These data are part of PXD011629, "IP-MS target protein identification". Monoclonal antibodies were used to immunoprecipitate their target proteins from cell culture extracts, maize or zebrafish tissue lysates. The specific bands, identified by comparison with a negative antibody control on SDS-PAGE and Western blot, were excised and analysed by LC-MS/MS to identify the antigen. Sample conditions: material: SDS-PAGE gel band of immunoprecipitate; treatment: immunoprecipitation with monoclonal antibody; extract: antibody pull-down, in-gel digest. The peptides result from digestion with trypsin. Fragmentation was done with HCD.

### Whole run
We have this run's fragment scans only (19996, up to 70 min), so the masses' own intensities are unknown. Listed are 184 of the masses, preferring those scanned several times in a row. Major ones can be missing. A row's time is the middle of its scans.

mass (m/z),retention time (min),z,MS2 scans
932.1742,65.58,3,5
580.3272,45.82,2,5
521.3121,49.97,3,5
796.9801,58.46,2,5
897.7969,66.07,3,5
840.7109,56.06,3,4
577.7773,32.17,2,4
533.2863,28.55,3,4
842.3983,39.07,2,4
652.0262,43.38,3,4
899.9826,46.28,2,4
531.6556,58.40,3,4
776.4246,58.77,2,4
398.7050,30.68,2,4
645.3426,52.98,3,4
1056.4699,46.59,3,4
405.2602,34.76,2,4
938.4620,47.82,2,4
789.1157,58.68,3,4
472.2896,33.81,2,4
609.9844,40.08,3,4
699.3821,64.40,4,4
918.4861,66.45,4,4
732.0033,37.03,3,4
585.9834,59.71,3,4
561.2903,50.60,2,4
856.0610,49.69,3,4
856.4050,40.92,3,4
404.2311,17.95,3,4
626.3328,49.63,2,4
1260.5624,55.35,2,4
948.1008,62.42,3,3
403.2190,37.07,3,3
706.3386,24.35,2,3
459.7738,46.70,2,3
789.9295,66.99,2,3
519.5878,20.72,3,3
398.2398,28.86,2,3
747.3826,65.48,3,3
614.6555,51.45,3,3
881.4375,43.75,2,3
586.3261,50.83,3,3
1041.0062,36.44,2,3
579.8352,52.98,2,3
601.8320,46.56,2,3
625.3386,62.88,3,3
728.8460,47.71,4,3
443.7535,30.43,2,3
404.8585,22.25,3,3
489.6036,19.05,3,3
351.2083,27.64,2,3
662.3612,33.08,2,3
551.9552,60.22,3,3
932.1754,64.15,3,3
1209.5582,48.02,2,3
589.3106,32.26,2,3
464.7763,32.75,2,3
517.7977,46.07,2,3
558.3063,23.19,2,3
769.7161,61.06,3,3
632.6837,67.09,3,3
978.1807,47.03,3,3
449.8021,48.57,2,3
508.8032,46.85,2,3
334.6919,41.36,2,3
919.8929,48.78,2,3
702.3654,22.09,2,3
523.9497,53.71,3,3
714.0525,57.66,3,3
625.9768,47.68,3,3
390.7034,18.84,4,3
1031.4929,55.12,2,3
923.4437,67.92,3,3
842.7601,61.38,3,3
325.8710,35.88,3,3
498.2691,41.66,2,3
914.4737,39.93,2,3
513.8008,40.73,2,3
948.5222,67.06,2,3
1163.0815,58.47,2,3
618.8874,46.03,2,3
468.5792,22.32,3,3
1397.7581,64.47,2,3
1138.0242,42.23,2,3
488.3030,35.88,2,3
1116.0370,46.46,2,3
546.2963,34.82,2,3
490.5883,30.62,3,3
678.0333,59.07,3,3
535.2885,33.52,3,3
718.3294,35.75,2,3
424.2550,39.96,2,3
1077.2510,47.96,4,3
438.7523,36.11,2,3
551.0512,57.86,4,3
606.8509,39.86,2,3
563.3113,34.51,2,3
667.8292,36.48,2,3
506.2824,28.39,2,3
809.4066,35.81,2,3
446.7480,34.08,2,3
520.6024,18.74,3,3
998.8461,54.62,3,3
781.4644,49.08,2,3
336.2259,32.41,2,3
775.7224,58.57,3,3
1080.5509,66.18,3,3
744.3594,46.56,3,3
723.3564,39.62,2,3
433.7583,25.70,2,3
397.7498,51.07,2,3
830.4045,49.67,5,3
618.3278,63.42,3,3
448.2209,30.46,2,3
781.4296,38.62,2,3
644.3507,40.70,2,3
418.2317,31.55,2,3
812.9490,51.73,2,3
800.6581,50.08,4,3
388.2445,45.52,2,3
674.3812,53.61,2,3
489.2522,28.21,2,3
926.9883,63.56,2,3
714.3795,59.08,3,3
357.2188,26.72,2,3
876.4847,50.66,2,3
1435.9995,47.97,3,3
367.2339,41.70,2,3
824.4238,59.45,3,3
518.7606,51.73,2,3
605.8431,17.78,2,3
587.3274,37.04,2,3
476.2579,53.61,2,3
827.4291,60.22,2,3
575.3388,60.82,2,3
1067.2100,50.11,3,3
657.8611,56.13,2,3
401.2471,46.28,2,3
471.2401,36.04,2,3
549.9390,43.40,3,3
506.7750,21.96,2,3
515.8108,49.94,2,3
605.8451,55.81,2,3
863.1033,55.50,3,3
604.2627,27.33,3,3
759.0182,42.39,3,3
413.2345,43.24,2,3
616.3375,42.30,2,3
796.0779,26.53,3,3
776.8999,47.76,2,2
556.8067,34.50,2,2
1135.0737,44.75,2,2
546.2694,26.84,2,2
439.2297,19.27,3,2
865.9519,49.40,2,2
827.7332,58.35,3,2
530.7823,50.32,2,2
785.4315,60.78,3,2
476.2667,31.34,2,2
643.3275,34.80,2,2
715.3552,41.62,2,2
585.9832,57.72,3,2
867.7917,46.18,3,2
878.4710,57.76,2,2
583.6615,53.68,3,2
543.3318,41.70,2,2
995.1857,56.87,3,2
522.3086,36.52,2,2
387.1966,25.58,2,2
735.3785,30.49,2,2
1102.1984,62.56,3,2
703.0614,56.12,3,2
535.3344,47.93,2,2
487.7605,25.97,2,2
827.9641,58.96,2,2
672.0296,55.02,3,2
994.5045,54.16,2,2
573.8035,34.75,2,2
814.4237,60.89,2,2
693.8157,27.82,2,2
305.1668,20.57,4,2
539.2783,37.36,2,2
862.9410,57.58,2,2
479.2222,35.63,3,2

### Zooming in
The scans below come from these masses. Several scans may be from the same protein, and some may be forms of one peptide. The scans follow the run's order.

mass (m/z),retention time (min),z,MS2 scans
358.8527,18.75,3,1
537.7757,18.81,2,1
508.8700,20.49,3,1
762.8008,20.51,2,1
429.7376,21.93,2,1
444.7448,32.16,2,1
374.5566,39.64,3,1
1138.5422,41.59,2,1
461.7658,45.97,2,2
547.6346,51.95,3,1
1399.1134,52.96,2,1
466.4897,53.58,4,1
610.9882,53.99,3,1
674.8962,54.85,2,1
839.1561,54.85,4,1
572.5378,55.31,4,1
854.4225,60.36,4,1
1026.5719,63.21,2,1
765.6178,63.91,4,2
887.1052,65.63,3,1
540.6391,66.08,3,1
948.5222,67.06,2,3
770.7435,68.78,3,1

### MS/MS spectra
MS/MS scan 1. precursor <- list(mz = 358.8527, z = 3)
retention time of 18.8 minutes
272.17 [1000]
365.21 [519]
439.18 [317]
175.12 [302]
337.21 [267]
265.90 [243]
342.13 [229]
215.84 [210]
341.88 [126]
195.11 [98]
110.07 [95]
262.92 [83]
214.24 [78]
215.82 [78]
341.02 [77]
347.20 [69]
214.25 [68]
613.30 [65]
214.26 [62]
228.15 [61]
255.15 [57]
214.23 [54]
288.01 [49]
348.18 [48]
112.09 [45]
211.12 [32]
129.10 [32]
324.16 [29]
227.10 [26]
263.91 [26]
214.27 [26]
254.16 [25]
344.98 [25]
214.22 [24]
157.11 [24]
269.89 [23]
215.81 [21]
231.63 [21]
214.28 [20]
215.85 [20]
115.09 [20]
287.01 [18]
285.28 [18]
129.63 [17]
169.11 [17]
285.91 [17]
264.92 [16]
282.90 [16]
Suggested sequence: RAHPPEDPR
Confidence: 99%
Peak assignments: 175.12 y1, 272.17 y2, 613.30 y5, 228.15 b2, 365.21 b3, 231.63 b4^2, 157.11 y1-H2O, 254.16 y2-H2O, 255.15 y2-NH3, 211.12 b2-NH3, 347.20 b3-H2O, 348.18 b3-NH3, 337.21 a3, 195.11 internal PP, 227.10 internal PE, 324.16 internal PPE, 342.13 internal PED, 439.18 internal PPED, 110.07 immonium H, 112.09 immonium R-NH3

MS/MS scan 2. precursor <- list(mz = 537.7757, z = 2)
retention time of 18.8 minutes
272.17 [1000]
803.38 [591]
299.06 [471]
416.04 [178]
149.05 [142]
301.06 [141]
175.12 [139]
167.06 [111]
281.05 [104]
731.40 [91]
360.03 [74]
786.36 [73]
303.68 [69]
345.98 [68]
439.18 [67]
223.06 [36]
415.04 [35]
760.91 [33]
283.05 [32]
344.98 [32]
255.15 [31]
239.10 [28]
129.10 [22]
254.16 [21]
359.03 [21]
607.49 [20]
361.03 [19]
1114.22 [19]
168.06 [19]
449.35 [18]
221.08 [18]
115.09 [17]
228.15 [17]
Same neutral mass as scan 1, in a different charge state and at about the same time. Recurring here: scan 1's b2, y1 and y2.
Suggested sequence: RAHPPEDPR
Confidence: 85%
Peak assignments: 175.12 y1, 272.17 y2, 228.15 b2, 803.38 b7, 254.16 y2-H2O, 255.15 y2-NH3, 786.36 b7-NH3, 439.18 internal PPED

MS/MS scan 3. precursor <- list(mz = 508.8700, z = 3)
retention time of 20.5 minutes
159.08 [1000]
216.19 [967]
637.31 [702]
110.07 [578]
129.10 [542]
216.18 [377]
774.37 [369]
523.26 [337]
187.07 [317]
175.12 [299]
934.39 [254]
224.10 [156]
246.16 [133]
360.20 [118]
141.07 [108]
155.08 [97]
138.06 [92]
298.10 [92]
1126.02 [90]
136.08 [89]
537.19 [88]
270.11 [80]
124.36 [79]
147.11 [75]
Suggested sequence: DAM(ox)EQC(cam)HNYNAR
Confidence: 99%
Peak assignments: 175.12 y1, 246.16 y2, 360.20 y3, 523.26 y4, 637.31 y5, 774.37 y6, 934.39 y7, 187.07 b2, 270.11 b3-CH4SO, 159.08 a2, 298.10 internal C(cam)H, 110.07 immonium H, 136.08 immonium Y

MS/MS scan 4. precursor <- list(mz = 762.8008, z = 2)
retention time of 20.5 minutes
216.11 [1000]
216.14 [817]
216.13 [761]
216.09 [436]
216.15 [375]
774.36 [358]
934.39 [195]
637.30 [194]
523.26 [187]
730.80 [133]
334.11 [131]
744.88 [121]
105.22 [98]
Same neutral mass as scan 3, in a different charge state and at about the same time. Shared peaks include that scan's y4, y5, y6 and y7.
Suggested sequence: DAM(ox)EQC(cam)HNYNAR
Confidence: 90%
Peak assignments: 523.26 y4, 637.30 y5, 774.36 y6, 934.39 y7, 334.11 b3, 730.80 prec-CH4SO^2

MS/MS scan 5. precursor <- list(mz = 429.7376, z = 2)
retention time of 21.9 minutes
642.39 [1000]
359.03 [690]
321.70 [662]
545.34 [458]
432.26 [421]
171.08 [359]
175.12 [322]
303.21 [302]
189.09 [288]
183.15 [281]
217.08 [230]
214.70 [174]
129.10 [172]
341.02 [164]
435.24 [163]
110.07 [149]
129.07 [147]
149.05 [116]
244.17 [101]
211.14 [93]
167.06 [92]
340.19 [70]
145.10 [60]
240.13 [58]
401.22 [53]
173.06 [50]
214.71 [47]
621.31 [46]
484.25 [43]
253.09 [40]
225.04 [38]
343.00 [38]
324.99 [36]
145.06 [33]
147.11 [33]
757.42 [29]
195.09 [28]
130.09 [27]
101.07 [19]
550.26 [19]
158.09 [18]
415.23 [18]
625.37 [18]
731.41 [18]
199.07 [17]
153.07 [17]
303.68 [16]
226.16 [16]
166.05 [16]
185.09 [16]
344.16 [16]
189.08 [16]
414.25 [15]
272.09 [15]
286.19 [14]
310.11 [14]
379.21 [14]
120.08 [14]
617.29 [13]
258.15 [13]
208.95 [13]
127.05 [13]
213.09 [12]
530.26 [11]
Suggested sequence: TDPLEKR
Confidence: 99%
Peak assignments: 175.12 y1, 303.21 y2, 432.26 y3, 545.34 y4, 642.39 y5, 321.70 y5^2, 757.42 y6, 379.21 y6^2, 217.08 b2, 158.09 y1-NH3, 286.19 y2-NH3, 414.25 y3-H2O, 415.23 y3-NH3, 625.37 y5-NH3, 199.07 b2-H2O, 189.09 a2, 183.15 internal PL-CO, 185.09 internal DP-CO, 211.14 internal PL, 213.09 internal DP, 240.13 internal EK-H2O, 258.15 internal EK, 340.19 internal PLE

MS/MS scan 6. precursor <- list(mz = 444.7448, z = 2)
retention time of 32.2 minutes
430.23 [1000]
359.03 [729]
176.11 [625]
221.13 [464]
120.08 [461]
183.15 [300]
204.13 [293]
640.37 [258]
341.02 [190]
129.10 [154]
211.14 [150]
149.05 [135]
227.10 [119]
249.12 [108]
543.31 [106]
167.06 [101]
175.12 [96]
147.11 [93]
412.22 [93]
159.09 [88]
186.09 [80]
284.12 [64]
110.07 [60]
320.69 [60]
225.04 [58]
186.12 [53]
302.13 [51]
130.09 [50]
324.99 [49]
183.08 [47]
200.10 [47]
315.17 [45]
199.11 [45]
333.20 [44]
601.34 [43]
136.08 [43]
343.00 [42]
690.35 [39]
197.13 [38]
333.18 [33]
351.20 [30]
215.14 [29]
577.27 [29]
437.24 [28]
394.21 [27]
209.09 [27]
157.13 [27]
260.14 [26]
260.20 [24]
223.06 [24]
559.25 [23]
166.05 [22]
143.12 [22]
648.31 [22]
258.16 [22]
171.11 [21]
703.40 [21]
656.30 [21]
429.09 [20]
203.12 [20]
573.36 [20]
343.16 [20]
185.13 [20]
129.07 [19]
Suggested sequence: FTPLPEGK
Confidence: 99%
Peak assignments: 147.11 y1, 204.13 y2, 333.18 y3, 430.23 y4, 543.31 y5, 640.37 y6, 320.69 y6^2, 249.12 b2, 129.10 y1-H2O, 130.09 y1-NH3, 186.12 y2-H2O, 315.17 y3-H2O, 412.22 y4-H2O, 221.13 a2, 171.11 internal TP-CO, 183.15 internal PL-CO, 199.11 internal TP, 209.09 internal PE-H2O, 211.14 internal PL, 227.10 internal PE, 284.12 internal PEG, 437.24 internal PLPE, 120.08 immonium F

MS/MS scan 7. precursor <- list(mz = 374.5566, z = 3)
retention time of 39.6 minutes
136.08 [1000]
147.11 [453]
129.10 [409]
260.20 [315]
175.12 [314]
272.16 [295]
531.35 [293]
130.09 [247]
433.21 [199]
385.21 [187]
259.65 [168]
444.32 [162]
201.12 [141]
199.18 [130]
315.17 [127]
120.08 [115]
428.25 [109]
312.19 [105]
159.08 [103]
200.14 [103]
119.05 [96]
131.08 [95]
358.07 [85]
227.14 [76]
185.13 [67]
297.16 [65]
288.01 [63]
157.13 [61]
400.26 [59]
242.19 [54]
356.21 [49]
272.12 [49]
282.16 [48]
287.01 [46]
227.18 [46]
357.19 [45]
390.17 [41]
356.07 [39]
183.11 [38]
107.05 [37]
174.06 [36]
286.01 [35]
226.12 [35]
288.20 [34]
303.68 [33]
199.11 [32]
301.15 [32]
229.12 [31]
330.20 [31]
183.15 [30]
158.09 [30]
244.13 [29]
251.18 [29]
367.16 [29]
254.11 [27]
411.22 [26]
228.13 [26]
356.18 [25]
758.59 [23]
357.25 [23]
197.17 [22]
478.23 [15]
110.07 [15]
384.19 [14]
Suggested sequence: AKDLYSALIK
Confidence: 99%
Peak assignments: 147.11 y1, 260.20 y2, 444.32 y4, 531.35 y5, 200.14 b2, 315.17 b3, 428.25 b4, 129.10 y1-H2O, 130.09 y1-NH3, 242.19 y2-H2O, 183.11 b2-NH3, 297.16 b3-H2O, 411.22 b4-NH3, 400.26 a4, 131.08 internal SA-CO, 157.13 internal AL-CO, 159.08 internal SA, 185.13 internal AL, 199.18 internal LI-CO, 201.12 internal DL-CO, 227.18 internal LI, 229.12 internal DL, 244.13 internal KD, 272.16 internal SAL, 136.08 immonium Y

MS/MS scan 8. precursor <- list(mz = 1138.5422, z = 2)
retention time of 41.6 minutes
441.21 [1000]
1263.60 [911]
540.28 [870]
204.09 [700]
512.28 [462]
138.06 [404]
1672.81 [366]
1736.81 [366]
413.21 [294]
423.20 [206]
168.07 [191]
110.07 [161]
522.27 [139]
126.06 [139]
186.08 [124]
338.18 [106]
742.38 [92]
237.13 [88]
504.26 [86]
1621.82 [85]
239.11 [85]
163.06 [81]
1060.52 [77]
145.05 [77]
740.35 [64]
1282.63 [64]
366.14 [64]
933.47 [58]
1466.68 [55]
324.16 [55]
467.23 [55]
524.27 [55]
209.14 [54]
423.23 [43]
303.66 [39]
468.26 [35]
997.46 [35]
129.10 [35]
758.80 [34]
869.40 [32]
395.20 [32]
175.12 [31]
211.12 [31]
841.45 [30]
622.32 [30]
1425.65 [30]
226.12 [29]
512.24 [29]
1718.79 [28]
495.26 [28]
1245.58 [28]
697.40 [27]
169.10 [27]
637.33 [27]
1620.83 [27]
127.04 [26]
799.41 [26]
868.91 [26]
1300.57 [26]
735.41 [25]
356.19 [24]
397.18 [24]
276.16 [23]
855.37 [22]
Suggested sequence: TTTHVPPELGQIM(ox)DSETFEK
Confidence: 90%
Peak assignments: 276.16 y2, 423.23 y3, 524.27 y4, 740.35 y6, 855.37 y7, 1300.57 y11, 1736.81 y15, 868.91 y15^2, 441.21 b4, 540.28 b5, 637.33 b6, 129.10 y1-H2O, 1672.81 y15-CH4SO, 1718.79 y15-H2O, 423.20 b4-H2O, 522.27 b5-H2O, 413.21 a4, 512.28 a5, 324.16 internal PPE, 338.18 internal THV, 622.32 internal PPELGQ, 110.07 immonium H

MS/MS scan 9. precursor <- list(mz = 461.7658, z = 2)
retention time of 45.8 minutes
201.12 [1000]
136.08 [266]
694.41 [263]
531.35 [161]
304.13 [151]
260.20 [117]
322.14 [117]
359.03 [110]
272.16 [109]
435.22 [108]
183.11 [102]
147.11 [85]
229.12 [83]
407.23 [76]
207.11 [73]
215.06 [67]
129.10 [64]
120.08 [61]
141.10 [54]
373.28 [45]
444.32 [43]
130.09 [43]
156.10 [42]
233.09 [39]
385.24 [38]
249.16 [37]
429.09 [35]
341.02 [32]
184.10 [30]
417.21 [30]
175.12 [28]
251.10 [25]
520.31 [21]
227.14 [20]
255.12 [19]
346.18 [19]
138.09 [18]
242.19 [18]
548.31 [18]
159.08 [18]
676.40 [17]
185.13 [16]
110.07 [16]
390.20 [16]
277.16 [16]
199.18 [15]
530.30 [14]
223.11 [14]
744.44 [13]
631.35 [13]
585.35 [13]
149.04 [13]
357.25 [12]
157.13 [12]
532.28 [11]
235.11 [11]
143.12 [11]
Relative to scan 7, this peptide measures about 199.13 Da lighter. The peaks in common include that scan's y1, y2, y4 and y5. Moved by the same mass: that scan's b4 to 229.12 (b2 here).
Suggested sequence: DLYSALIK
Confidence: 99%
Peak assignments: 147.11 y1, 260.20 y2, 373.28 y3, 444.32 y4, 531.35 y5, 694.41 y6, 229.12 b2, 129.10 y1-H2O, 130.09 y1-NH3, 242.19 y2-H2O, 676.40 y6-H2O, 201.12 a2, 157.13 internal AL-CO, 159.08 internal SA, 185.13 internal AL, 223.11 internal YS-CO, 233.09 internal YS-H2O, 249.16 internal LY-CO, 251.10 internal YS, 272.16 internal SAL, 277.16 internal LY, 304.13 internal YSA-H2O, 322.14 internal YSA, 385.24 internal SALI, 435.22 internal LYSA, 136.08 immonium Y

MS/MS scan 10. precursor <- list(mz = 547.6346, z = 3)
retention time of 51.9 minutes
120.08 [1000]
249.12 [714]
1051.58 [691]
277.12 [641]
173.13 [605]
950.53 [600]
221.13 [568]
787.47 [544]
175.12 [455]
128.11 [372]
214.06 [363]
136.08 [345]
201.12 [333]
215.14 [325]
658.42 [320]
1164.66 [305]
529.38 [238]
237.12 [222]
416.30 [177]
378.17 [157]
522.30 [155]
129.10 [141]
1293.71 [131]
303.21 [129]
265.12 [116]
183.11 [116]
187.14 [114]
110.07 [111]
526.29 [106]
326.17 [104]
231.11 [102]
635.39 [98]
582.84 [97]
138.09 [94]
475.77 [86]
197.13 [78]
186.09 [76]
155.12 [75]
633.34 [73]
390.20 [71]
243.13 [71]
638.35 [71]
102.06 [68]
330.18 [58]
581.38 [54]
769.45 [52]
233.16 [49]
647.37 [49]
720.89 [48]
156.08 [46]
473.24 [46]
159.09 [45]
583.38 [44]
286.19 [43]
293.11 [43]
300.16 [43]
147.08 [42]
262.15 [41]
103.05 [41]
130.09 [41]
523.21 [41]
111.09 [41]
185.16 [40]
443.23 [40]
Suggested sequence: VTFELTYEELLKR
Confidence: 99%
Peak assignments: 175.12 y1, 303.21 y2, 416.30 y3, 529.38 y4, 658.42 y5, 787.47 y6, 950.53 y7, 475.77 y7^2, 1051.58 y8, 526.29 y8^2, 1164.66 y9, 582.84 y9^2, 1293.71 y10, 720.89 y11^2, 201.12 b2, 286.19 y2-NH3, 769.45 y6-H2O, 638.35 y10-H2O^2, 183.11 b2-H2O, 330.18 b3-H2O, 173.13 a2, 187.14 internal LT-CO, 197.13 internal LT-H2O, 215.14 internal LT, 221.13 internal TF-CO, 231.11 internal TF-H2O, 237.12 internal TY-CO, 243.13 internal EL, 249.12 internal TF, 265.12 internal TY, 277.12 internal FE, 293.11 internal YE, 378.17 internal TFE, 390.20 internal FEL, 523.21 internal TYEE, 102.06 immonium E, 120.08 immonium F, 136.08 immonium Y

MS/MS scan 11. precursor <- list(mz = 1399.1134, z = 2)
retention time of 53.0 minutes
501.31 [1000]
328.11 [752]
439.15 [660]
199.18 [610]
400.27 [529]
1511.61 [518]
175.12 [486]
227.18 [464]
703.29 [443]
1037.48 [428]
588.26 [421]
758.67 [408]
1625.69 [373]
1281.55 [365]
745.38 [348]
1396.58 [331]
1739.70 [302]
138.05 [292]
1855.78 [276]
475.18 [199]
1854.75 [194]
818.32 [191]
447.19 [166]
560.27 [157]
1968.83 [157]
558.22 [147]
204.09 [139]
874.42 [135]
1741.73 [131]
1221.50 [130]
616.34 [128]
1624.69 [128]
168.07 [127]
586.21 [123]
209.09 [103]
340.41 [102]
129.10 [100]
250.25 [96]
Suggested sequence: ILEPDDFLDDLDDEDYEEDTPKR
Confidence: 99%
Peak assignments: 175.12 y1, 400.27 y3, 501.31 y4, 616.34 y5, 745.38 y6, 874.42 y7, 1037.48 y8, 1281.55 y10, 1396.58 y11, 1511.61 y12, 1624.69 y13, 1739.70 y14, 1854.75 y15, 1221.50 y20^2, 227.18 b2, 199.18 a2, 328.11 internal PDD, 475.18 internal PDDF, 588.26 internal PDDFL, 703.29 internal PDDFLD

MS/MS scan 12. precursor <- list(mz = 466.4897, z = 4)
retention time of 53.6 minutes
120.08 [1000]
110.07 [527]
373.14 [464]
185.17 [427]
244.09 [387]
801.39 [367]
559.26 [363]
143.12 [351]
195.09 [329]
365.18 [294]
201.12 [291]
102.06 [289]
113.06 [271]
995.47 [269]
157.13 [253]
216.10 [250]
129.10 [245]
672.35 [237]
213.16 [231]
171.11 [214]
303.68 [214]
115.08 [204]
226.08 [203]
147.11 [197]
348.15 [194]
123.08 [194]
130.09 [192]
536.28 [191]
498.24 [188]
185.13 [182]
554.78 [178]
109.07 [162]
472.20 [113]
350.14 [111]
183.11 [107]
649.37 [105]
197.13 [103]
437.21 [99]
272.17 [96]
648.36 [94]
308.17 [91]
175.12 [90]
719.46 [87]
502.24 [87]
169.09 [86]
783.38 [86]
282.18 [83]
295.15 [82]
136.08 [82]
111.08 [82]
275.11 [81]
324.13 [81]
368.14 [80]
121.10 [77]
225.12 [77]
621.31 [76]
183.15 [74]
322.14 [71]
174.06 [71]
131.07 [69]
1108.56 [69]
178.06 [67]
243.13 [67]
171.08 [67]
Suggested sequence: NEEVLAVLGHELGHW(diox)K
Confidence: 90%
Peak assignments: 147.11 y1, 365.18 y2, 502.24 y3, 559.26 y4, 672.35 y5, 801.39 y6, 995.47 y8, 498.24 y8^2, 1108.56 y9, 554.78 y9^2, 244.09 b2, 373.14 b3, 472.20 b4, 129.10 y1-H2O, 130.09 y1-NH3, 348.15 y2-NH3, 783.38 y6-H2O, 226.08 b2-H2O, 216.10 a2, 308.17 internal LGH, 324.13 internal GHE, 437.21 internal LGHE, 102.06 immonium E, 110.07 immonium H

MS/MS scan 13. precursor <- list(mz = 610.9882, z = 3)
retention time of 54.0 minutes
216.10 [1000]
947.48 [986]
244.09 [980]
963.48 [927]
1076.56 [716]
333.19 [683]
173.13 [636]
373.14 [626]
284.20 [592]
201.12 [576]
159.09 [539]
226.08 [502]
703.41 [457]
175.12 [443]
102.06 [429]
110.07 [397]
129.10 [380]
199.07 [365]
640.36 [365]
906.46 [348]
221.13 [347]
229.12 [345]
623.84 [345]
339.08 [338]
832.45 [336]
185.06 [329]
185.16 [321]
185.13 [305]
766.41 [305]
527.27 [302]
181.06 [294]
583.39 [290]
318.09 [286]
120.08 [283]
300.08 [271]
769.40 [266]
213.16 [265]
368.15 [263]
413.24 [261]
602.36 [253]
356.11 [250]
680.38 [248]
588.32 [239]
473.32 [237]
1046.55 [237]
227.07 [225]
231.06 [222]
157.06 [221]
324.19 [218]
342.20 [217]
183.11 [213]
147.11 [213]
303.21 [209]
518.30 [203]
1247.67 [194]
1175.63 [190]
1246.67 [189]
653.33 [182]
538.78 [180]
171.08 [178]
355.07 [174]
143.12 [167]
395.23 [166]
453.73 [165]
Relative to scan 12, this peptide measures about 31.99 Da lighter. Recurring here: scan 12's b2, b3 and y1. Shifted by that mass: scan 12's y2 to 333.19, y4 to 527.27, y5 to 640.36, y6 to 769.40, y8 to 963.48.
Suggested sequence: NEEVLAVLGHELGHWK
Confidence: 99%
Peak assignments: 147.11 y1, 333.19 y2, 527.27 y4, 640.36 y5, 769.40 y6, 906.46 y7, 453.73 y7^2, 963.48 y8, 1076.56 y9, 538.78 y9^2, 1175.63 y10, 588.32 y10^2, 1246.67 y11, 623.84 y11^2, 680.38 y12^2, 244.09 b2, 373.14 b3, 129.10 y1-H2O, 226.08 b2-H2O, 227.07 b2-NH3, 356.11 b3-NH3, 216.10 a2, 185.13 internal LA, 185.16 internal VL-CO, 201.12 internal EV-CO, 213.16 internal VL, 229.12 internal EV, 284.20 internal VLA, 324.19 internal EVL-H2O, 342.20 internal EVL, 413.24 internal EVLA, 102.06 immonium E, 110.07 immonium H, 159.09 immonium W, 1247.67 y11 13C

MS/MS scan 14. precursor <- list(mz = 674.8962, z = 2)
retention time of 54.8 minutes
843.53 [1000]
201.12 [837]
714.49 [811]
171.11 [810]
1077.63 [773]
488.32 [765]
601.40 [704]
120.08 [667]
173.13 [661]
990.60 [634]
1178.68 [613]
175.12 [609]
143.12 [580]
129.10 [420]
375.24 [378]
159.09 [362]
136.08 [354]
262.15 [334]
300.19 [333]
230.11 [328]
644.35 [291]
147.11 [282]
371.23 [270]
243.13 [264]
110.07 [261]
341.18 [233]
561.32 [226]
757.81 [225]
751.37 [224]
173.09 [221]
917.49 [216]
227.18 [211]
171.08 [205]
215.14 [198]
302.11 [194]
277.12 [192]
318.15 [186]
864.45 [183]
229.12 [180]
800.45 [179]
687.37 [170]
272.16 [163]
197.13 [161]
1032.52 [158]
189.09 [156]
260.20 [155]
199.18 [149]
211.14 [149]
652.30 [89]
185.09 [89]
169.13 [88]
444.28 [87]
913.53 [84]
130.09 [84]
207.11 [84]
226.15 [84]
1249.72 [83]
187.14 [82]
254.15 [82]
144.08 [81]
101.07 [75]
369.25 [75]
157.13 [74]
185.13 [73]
Suggested sequence: VATSFELIIISR
Confidence: 99%
Peak assignments: 175.12 y1, 262.15 y2, 375.24 y3, 488.32 y4, 601.40 y5, 714.49 y6, 843.53 y7, 990.60 y8, 1077.63 y9, 1178.68 y10, 1249.72 y11, 171.11 b2, 272.16 b3, 254.15 b3-H2O, 341.18 b4-H2O, 143.12 a2, 171.08 internal TS-H2O, 173.09 internal AT, 173.13 internal IS-CO, 189.09 internal TS, 199.18 internal LI-CO, 201.12 internal IS, 215.14 internal EL-CO, 227.18 internal LI, 243.13 internal EL, 277.12 internal FE, 120.08 immonium F

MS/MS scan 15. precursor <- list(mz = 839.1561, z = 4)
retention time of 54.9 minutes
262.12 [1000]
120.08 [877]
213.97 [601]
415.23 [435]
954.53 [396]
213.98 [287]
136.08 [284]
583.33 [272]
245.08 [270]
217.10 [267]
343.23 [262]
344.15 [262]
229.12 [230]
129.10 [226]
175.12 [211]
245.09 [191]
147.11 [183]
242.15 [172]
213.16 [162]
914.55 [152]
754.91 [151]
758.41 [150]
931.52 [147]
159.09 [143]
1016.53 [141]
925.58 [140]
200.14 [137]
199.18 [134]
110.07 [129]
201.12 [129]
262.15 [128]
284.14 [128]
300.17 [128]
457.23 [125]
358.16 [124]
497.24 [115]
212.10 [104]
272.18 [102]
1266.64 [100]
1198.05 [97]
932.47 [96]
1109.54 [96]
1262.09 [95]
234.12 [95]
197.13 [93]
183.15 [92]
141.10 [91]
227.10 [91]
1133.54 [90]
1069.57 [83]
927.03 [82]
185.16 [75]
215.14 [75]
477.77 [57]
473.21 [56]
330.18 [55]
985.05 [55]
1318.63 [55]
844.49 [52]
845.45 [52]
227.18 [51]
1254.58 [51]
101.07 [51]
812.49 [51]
Suggested sequence: not identified

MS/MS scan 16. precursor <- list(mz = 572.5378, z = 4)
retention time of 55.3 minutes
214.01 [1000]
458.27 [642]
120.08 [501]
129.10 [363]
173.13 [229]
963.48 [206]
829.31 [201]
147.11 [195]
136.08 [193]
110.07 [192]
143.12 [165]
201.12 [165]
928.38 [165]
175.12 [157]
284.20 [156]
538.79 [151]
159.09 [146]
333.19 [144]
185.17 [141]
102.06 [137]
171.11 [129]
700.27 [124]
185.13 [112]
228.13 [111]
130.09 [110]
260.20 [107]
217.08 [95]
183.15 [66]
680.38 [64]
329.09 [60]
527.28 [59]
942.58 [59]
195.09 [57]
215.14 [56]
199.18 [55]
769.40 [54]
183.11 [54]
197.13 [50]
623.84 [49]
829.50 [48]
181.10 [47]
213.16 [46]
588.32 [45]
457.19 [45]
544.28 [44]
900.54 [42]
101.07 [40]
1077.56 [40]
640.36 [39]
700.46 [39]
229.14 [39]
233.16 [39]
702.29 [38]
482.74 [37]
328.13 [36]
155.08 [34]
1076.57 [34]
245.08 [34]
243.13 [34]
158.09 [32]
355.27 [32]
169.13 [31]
Compared with scan 13, the neutral mass is about 456.18 Da heavier. Shared peaks include scan 13's y5, y6, y8, y9, y9^2, y10^2, y11^2 and y12^2. Shifted by that mass: that scan's b2 to 700.27 (b6 here), b3 to 829.31 (b7 here).
Suggested sequence: (pyro)-QGC(cam)KNEEVLAVLGHELGHWK
Confidence: 99%
Peak assignments: 147.11 y1, 333.19 y2, 527.28 y4, 640.36 y5, 769.40 y6, 963.48 y8, 1076.57 y9, 538.79 y9^2, 588.32 y10^2, 623.84 y11^2, 680.38 y12^2, 329.09 b3, 457.19 b4, 700.27 b6, 829.31 b7, 928.38 b8, 129.10 y1-H2O, 130.09 y1-NH3, 284.20 internal VLA, 101.07 immonium Q, 102.06 immonium E, 110.07 immonium H, 159.09 immonium W

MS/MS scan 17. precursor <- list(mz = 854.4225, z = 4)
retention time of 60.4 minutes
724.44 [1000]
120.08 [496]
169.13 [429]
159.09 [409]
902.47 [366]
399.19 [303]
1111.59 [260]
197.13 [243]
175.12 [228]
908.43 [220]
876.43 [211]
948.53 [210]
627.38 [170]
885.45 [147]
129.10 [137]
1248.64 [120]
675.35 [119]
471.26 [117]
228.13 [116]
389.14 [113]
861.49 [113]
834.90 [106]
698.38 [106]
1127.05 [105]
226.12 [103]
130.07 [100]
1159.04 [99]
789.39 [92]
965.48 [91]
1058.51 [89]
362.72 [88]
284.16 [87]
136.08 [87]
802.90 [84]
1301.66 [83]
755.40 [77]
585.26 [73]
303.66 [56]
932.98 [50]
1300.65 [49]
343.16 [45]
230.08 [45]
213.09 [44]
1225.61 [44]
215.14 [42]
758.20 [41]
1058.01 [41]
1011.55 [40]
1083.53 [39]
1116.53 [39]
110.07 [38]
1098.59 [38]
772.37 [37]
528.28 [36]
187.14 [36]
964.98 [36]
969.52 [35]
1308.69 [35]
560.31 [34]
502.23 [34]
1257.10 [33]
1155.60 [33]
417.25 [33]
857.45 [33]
Suggested sequence: LNKDNLGFPVSDWLFSM(ox)WHYSHPPLLER
Confidence: 99%
Peak assignments: 175.12 y1, 417.25 y3, 627.38 y5, 724.44 y6, 362.72 y6^2, 861.49 y7, 948.53 y8, 1111.59 y9, 1248.64 y10, 834.90 y13^2, 908.43 y14^2, 964.98 y15^2, 1058.01 y16^2, 1159.04 y18^2, 1257.10 y20^2, 228.13 b2, 471.26 b4, 698.38 b6, 755.40 b7, 902.47 b8, 1098.59 b10, 1300.65 b12, 802.90 y13-CH4SO^2, 876.43 y14-CH4SO^2, 932.98 y15-CH4SO^2, 1127.05 y18-CH4SO^2, 885.45 b8-NH3, 169.13 internal PV-CO, 197.13 internal PV, 230.08 internal DN, 284.16 internal PVS, 343.16 internal DNL, 389.14 internal SDW, 399.19 internal PVSD, 502.23 internal SDWL, 585.26 internal PVSDW, 110.07 immonium H, 120.08 immonium F, 136.08 immonium Y, 159.09 immonium W, 1058.51 y16^2 13C

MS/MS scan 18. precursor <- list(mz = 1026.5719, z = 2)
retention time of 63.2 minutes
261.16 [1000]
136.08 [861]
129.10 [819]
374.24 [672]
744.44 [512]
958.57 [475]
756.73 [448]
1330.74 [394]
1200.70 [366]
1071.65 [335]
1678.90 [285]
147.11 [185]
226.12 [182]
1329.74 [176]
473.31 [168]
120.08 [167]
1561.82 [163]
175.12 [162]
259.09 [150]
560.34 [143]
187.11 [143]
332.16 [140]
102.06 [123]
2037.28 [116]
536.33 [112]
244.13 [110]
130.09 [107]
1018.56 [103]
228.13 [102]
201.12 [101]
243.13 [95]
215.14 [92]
Suggested sequence: RIVLFDTLLEEYSVLNK
Confidence: 99%
Peak assignments: 147.11 y1, 261.16 y2, 374.24 y3, 473.31 y4, 560.34 y5, 744.44 b6, 958.57 b8, 1071.65 b9, 536.33 b9^2, 1200.70 b10, 1329.74 b11, 1678.90 b14, 129.10 y1-H2O, 130.09 y1-NH3, 244.13 y2-NH3, 1561.82 b13-H2O, 187.11 internal SV, 215.14 internal TL, 228.13 internal LN, 243.13 internal LE, 259.09 internal EE, 102.06 immonium E, 120.08 immonium F, 136.08 immonium Y

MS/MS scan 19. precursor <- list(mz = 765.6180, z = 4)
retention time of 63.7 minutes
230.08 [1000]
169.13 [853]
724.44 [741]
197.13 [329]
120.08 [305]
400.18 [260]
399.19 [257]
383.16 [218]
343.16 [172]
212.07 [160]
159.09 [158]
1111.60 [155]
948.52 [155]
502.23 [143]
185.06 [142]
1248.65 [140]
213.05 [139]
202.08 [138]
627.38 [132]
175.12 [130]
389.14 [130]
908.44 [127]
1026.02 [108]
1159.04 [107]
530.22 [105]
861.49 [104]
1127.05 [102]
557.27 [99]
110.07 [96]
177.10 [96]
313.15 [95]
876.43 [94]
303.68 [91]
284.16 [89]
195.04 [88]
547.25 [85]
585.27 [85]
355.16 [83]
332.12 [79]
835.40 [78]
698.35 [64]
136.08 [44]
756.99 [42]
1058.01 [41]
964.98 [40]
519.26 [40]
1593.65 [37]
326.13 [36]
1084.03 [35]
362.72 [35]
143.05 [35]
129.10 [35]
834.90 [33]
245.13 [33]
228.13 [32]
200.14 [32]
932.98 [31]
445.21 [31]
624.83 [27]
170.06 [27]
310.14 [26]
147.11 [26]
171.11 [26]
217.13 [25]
Against scan 17, this peptide measures about 355.22 Da lighter. Shared peaks include scan 17's y8, y9, y10, y13^2, y14^2, y15^2, y16^2 and y18^2. Moved by the same mass: that scan's b6 to 343.16 (b3 here), b7 to 400.18 (b4 here), b8 to 547.25 (b5 here).
Suggested sequence: DNLGFPVSDWLFSM(ox)WHYSHPPLLER
Confidence: 99%
Peak assignments: 175.12 y1, 627.38 y5, 724.44 y6, 362.72 y6^2, 861.49 y7, 948.52 y8, 1111.60 y9, 1248.65 y10, 624.83 y10^2, 834.90 y13^2, 908.44 y14^2, 964.98 y15^2, 1058.01 y16^2, 1159.04 y18^2, 230.08 b2, 343.16 b3, 400.18 b4, 547.25 b5, 876.43 y14-CH4SO^2, 932.98 y15-CH4SO^2, 1026.02 y16-CH4SO^2, 1127.05 y18-CH4SO^2, 212.07 b2-H2O, 213.05 b2-NH3, 326.13 b3-NH3, 383.16 b4-NH3, 530.22 b5-NH3, 202.08 a2, 519.26 a5, 169.13 internal PV-CO, 171.11 internal LG, 197.13 internal PV, 200.14 internal NL-CO, 217.13 internal FP-CO, 228.13 internal NL, 245.13 internal FP, 284.16 internal PVS, 389.14 internal SDW, 399.19 internal PVSD, 502.23 internal SDWL, 585.27 internal PVSDW, 698.35 internal PVSDWL, 110.07 immonium H, 120.08 immonium F, 136.08 immonium Y, 159.09 immonium W

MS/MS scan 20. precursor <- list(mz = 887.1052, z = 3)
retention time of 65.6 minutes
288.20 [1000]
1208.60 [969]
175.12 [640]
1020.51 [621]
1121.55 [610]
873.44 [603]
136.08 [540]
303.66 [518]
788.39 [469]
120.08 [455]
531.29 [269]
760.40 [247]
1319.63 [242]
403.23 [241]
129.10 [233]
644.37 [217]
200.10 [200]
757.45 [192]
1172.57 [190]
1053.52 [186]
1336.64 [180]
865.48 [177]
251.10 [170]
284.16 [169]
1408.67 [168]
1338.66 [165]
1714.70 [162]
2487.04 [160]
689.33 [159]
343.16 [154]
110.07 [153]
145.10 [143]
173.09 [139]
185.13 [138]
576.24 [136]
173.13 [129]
Suggested sequence: N(deam)GQGFALVYSITAQSTFNDLQDLR
Confidence: 85%
Peak assignments: 175.12 y1, 288.20 y2, 403.23 y3, 531.29 y4, 644.37 y5, 873.44 y7, 1020.51 y8, 1121.55 y9, 1208.60 y10, 1336.64 y11, 576.24 b6, 689.33 b7, 788.39 b8, 1319.63 y11-NH3, 760.40 a8, 145.10 internal TA-CO, 173.09 internal TA, 185.13 internal AL, 200.10 internal AQ, 251.10 internal YS, 343.16 internal NDL, 120.08 immonium F, 136.08 immonium Y

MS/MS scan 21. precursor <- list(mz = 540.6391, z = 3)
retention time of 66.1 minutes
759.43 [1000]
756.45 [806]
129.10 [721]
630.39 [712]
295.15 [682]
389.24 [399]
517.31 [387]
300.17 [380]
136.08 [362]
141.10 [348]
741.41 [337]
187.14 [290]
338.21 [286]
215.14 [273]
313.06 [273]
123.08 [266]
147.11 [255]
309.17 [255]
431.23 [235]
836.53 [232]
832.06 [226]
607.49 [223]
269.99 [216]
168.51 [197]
Suggested sequence: LWAYLTIEQLLEK
Confidence: 90%
Peak assignments: 147.11 y1, 389.24 y3, 630.39 y5, 759.43 y6, 300.17 b2, 129.10 y1-H2O, 741.41 y6-H2O, 136.08 immonium Y

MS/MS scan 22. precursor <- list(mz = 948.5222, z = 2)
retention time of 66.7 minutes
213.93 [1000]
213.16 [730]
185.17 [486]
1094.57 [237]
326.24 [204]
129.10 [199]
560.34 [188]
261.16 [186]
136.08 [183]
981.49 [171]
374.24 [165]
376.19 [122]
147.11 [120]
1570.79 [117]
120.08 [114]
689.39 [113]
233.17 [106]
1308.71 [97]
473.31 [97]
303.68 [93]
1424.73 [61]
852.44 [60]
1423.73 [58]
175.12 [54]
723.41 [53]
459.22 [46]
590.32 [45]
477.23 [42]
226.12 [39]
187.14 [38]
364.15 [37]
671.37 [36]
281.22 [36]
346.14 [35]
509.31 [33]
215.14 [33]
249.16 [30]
Relative to scan 18, this peptide measures about 156.10 Da lighter. Shared peaks include scan 18's y1, y2, y3 and y5.
Suggested sequence: IVLFDTLLEEYSVLNK
Confidence: 99%
Peak assignments: 147.11 y1, 261.16 y2, 374.24 y3, 560.34 y5, 723.41 y6, 852.44 y7, 981.49 y8, 1094.57 y9, 1308.71 y11, 1570.79 y13, 213.16 b2, 326.24 b3, 473.31 b4, 689.39 b6, 1423.73 b12, 129.10 y1-H2O, 671.37 b6-H2O, 185.17 a2, 187.14 internal TL-CO, 215.14 internal TL, 346.14 internal FDT-H2O, 364.15 internal FDT, 376.19 internal LFD, 477.23 internal LFDT, 120.08 immonium F, 136.08 immonium Y, 1424.73 b12 13C

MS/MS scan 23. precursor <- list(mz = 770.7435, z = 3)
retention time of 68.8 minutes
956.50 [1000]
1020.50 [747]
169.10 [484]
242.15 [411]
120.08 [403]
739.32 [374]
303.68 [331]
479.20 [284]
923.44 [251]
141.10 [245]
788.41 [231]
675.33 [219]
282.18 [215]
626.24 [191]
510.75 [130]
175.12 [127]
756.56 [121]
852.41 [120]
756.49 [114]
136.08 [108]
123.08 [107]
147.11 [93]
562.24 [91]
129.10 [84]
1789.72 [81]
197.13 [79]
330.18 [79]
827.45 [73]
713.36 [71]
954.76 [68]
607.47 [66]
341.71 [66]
Suggested sequence: GALLFNNIFSIVPAILM(ox)GC(cam)SR with an M+1 precursor
Confidence: 90%
Peak assignments: 175.12 y1, 479.20 y4, 626.24 y5, 739.32 y6, 852.41 y7, 923.44 y8, 1020.50 y9, 510.75 y9^2, 242.15 b3, 562.24 y5-CH4SO, 675.33 y6-CH4SO, 788.41 y7-CH4SO, 956.50 y9-CH4SO, 713.36 b7-NH3, 141.10 internal PA-CO, 169.10 internal PA, 197.13 internal VP, 282.18 internal PAI, 120.08 immonium F

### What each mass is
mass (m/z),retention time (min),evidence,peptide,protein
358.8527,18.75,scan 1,RAHPPEDPR,DPF2
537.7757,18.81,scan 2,RAHPPEDPR,DPF2
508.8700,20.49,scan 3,DAM(ox)EQC(cam)HNYNAR,DPF2
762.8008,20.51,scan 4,DAM(ox)EQC(cam)HNYNAR,DPF2
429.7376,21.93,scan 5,TDPLEKR,DPF2
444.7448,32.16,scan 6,FTPLPEGK,ZMPSTE24
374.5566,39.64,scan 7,AKDLYSALIK,ZMPSTE24
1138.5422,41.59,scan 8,TTTHVPPELGQIM(ox)DSETFEK,ZMPSTE24
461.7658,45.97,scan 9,DLYSALIK,ZMPSTE24
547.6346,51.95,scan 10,VTFELTYEELLKR,ITIH3
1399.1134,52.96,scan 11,ILEPDDFLDDLDDEDYEEDTPKR,DPF2
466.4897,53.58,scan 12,NEEVLAVLGHELGHW(diox)K,ZMPSTE24
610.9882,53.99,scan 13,NEEVLAVLGHELGHWK,ZMPSTE24
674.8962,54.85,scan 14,VATSFELIIISR,SLC2A5
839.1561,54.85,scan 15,not assigned,-
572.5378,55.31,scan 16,(pyro)-QGC(cam)KNEEVLAVLGHELGHWK,ZMPSTE24
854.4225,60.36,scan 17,LNKDNLGFPVSDWLFSM(ox)WHYSHPPLLER,ZMPSTE24
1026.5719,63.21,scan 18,RIVLFDTLLEEYSVLNK,ZMPSTE24
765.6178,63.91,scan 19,DNLGFPVSDWLFSM(ox)WHYSHPPLLER,ZMPSTE24
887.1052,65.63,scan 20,N(deam)GQGFALVYSITAQSTFNDLQDLR,RAP1A (or a close relative)
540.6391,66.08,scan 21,LWAYLTIEQLLEK,ITIH3
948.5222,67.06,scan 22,IVLFDTLLEEYSVLNK,ZMPSTE24
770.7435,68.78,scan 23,GALLFNNIFSIVPAILM(ox)GC(cam)SR with an M+1 precursor,SLC2A5

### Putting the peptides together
- Scans 1, 2, 3, 4, 5 and 11: 4 peptides of Zinc finger protein ubi-d4 (DPF2, Q92785, Homo sapiens). These scans cover residues 19-30, 84-92, 125-131 and 157-179 of its 391 residues.
- Scans 6, 7, 8, 9, 12, 13, 16, 17, 18, 19 and 22: 10 peptides of CAAX prenyl protease 1 homolog (ZMPSTE24, O75844, Homo sapiens). These scans cover residues 47-66, 226-233, 276-292, 322-341 and 428-465 of its 475 residues.
- Scans 10 and 21: 2 peptides of Inter-alpha-trypsin inhibitor heavy chain H3 (ITIH3, Q06033, Homo sapiens). These scans cover residues 150-162 and 557-569 of its 890 residues.
- Scans 14 and 23: 2 peptides of Solute carrier family 2, facilitated glucose transporter member 5 (SLC2A5, P22732, Homo sapiens). These scans cover residues 100-132 of its 501 residues.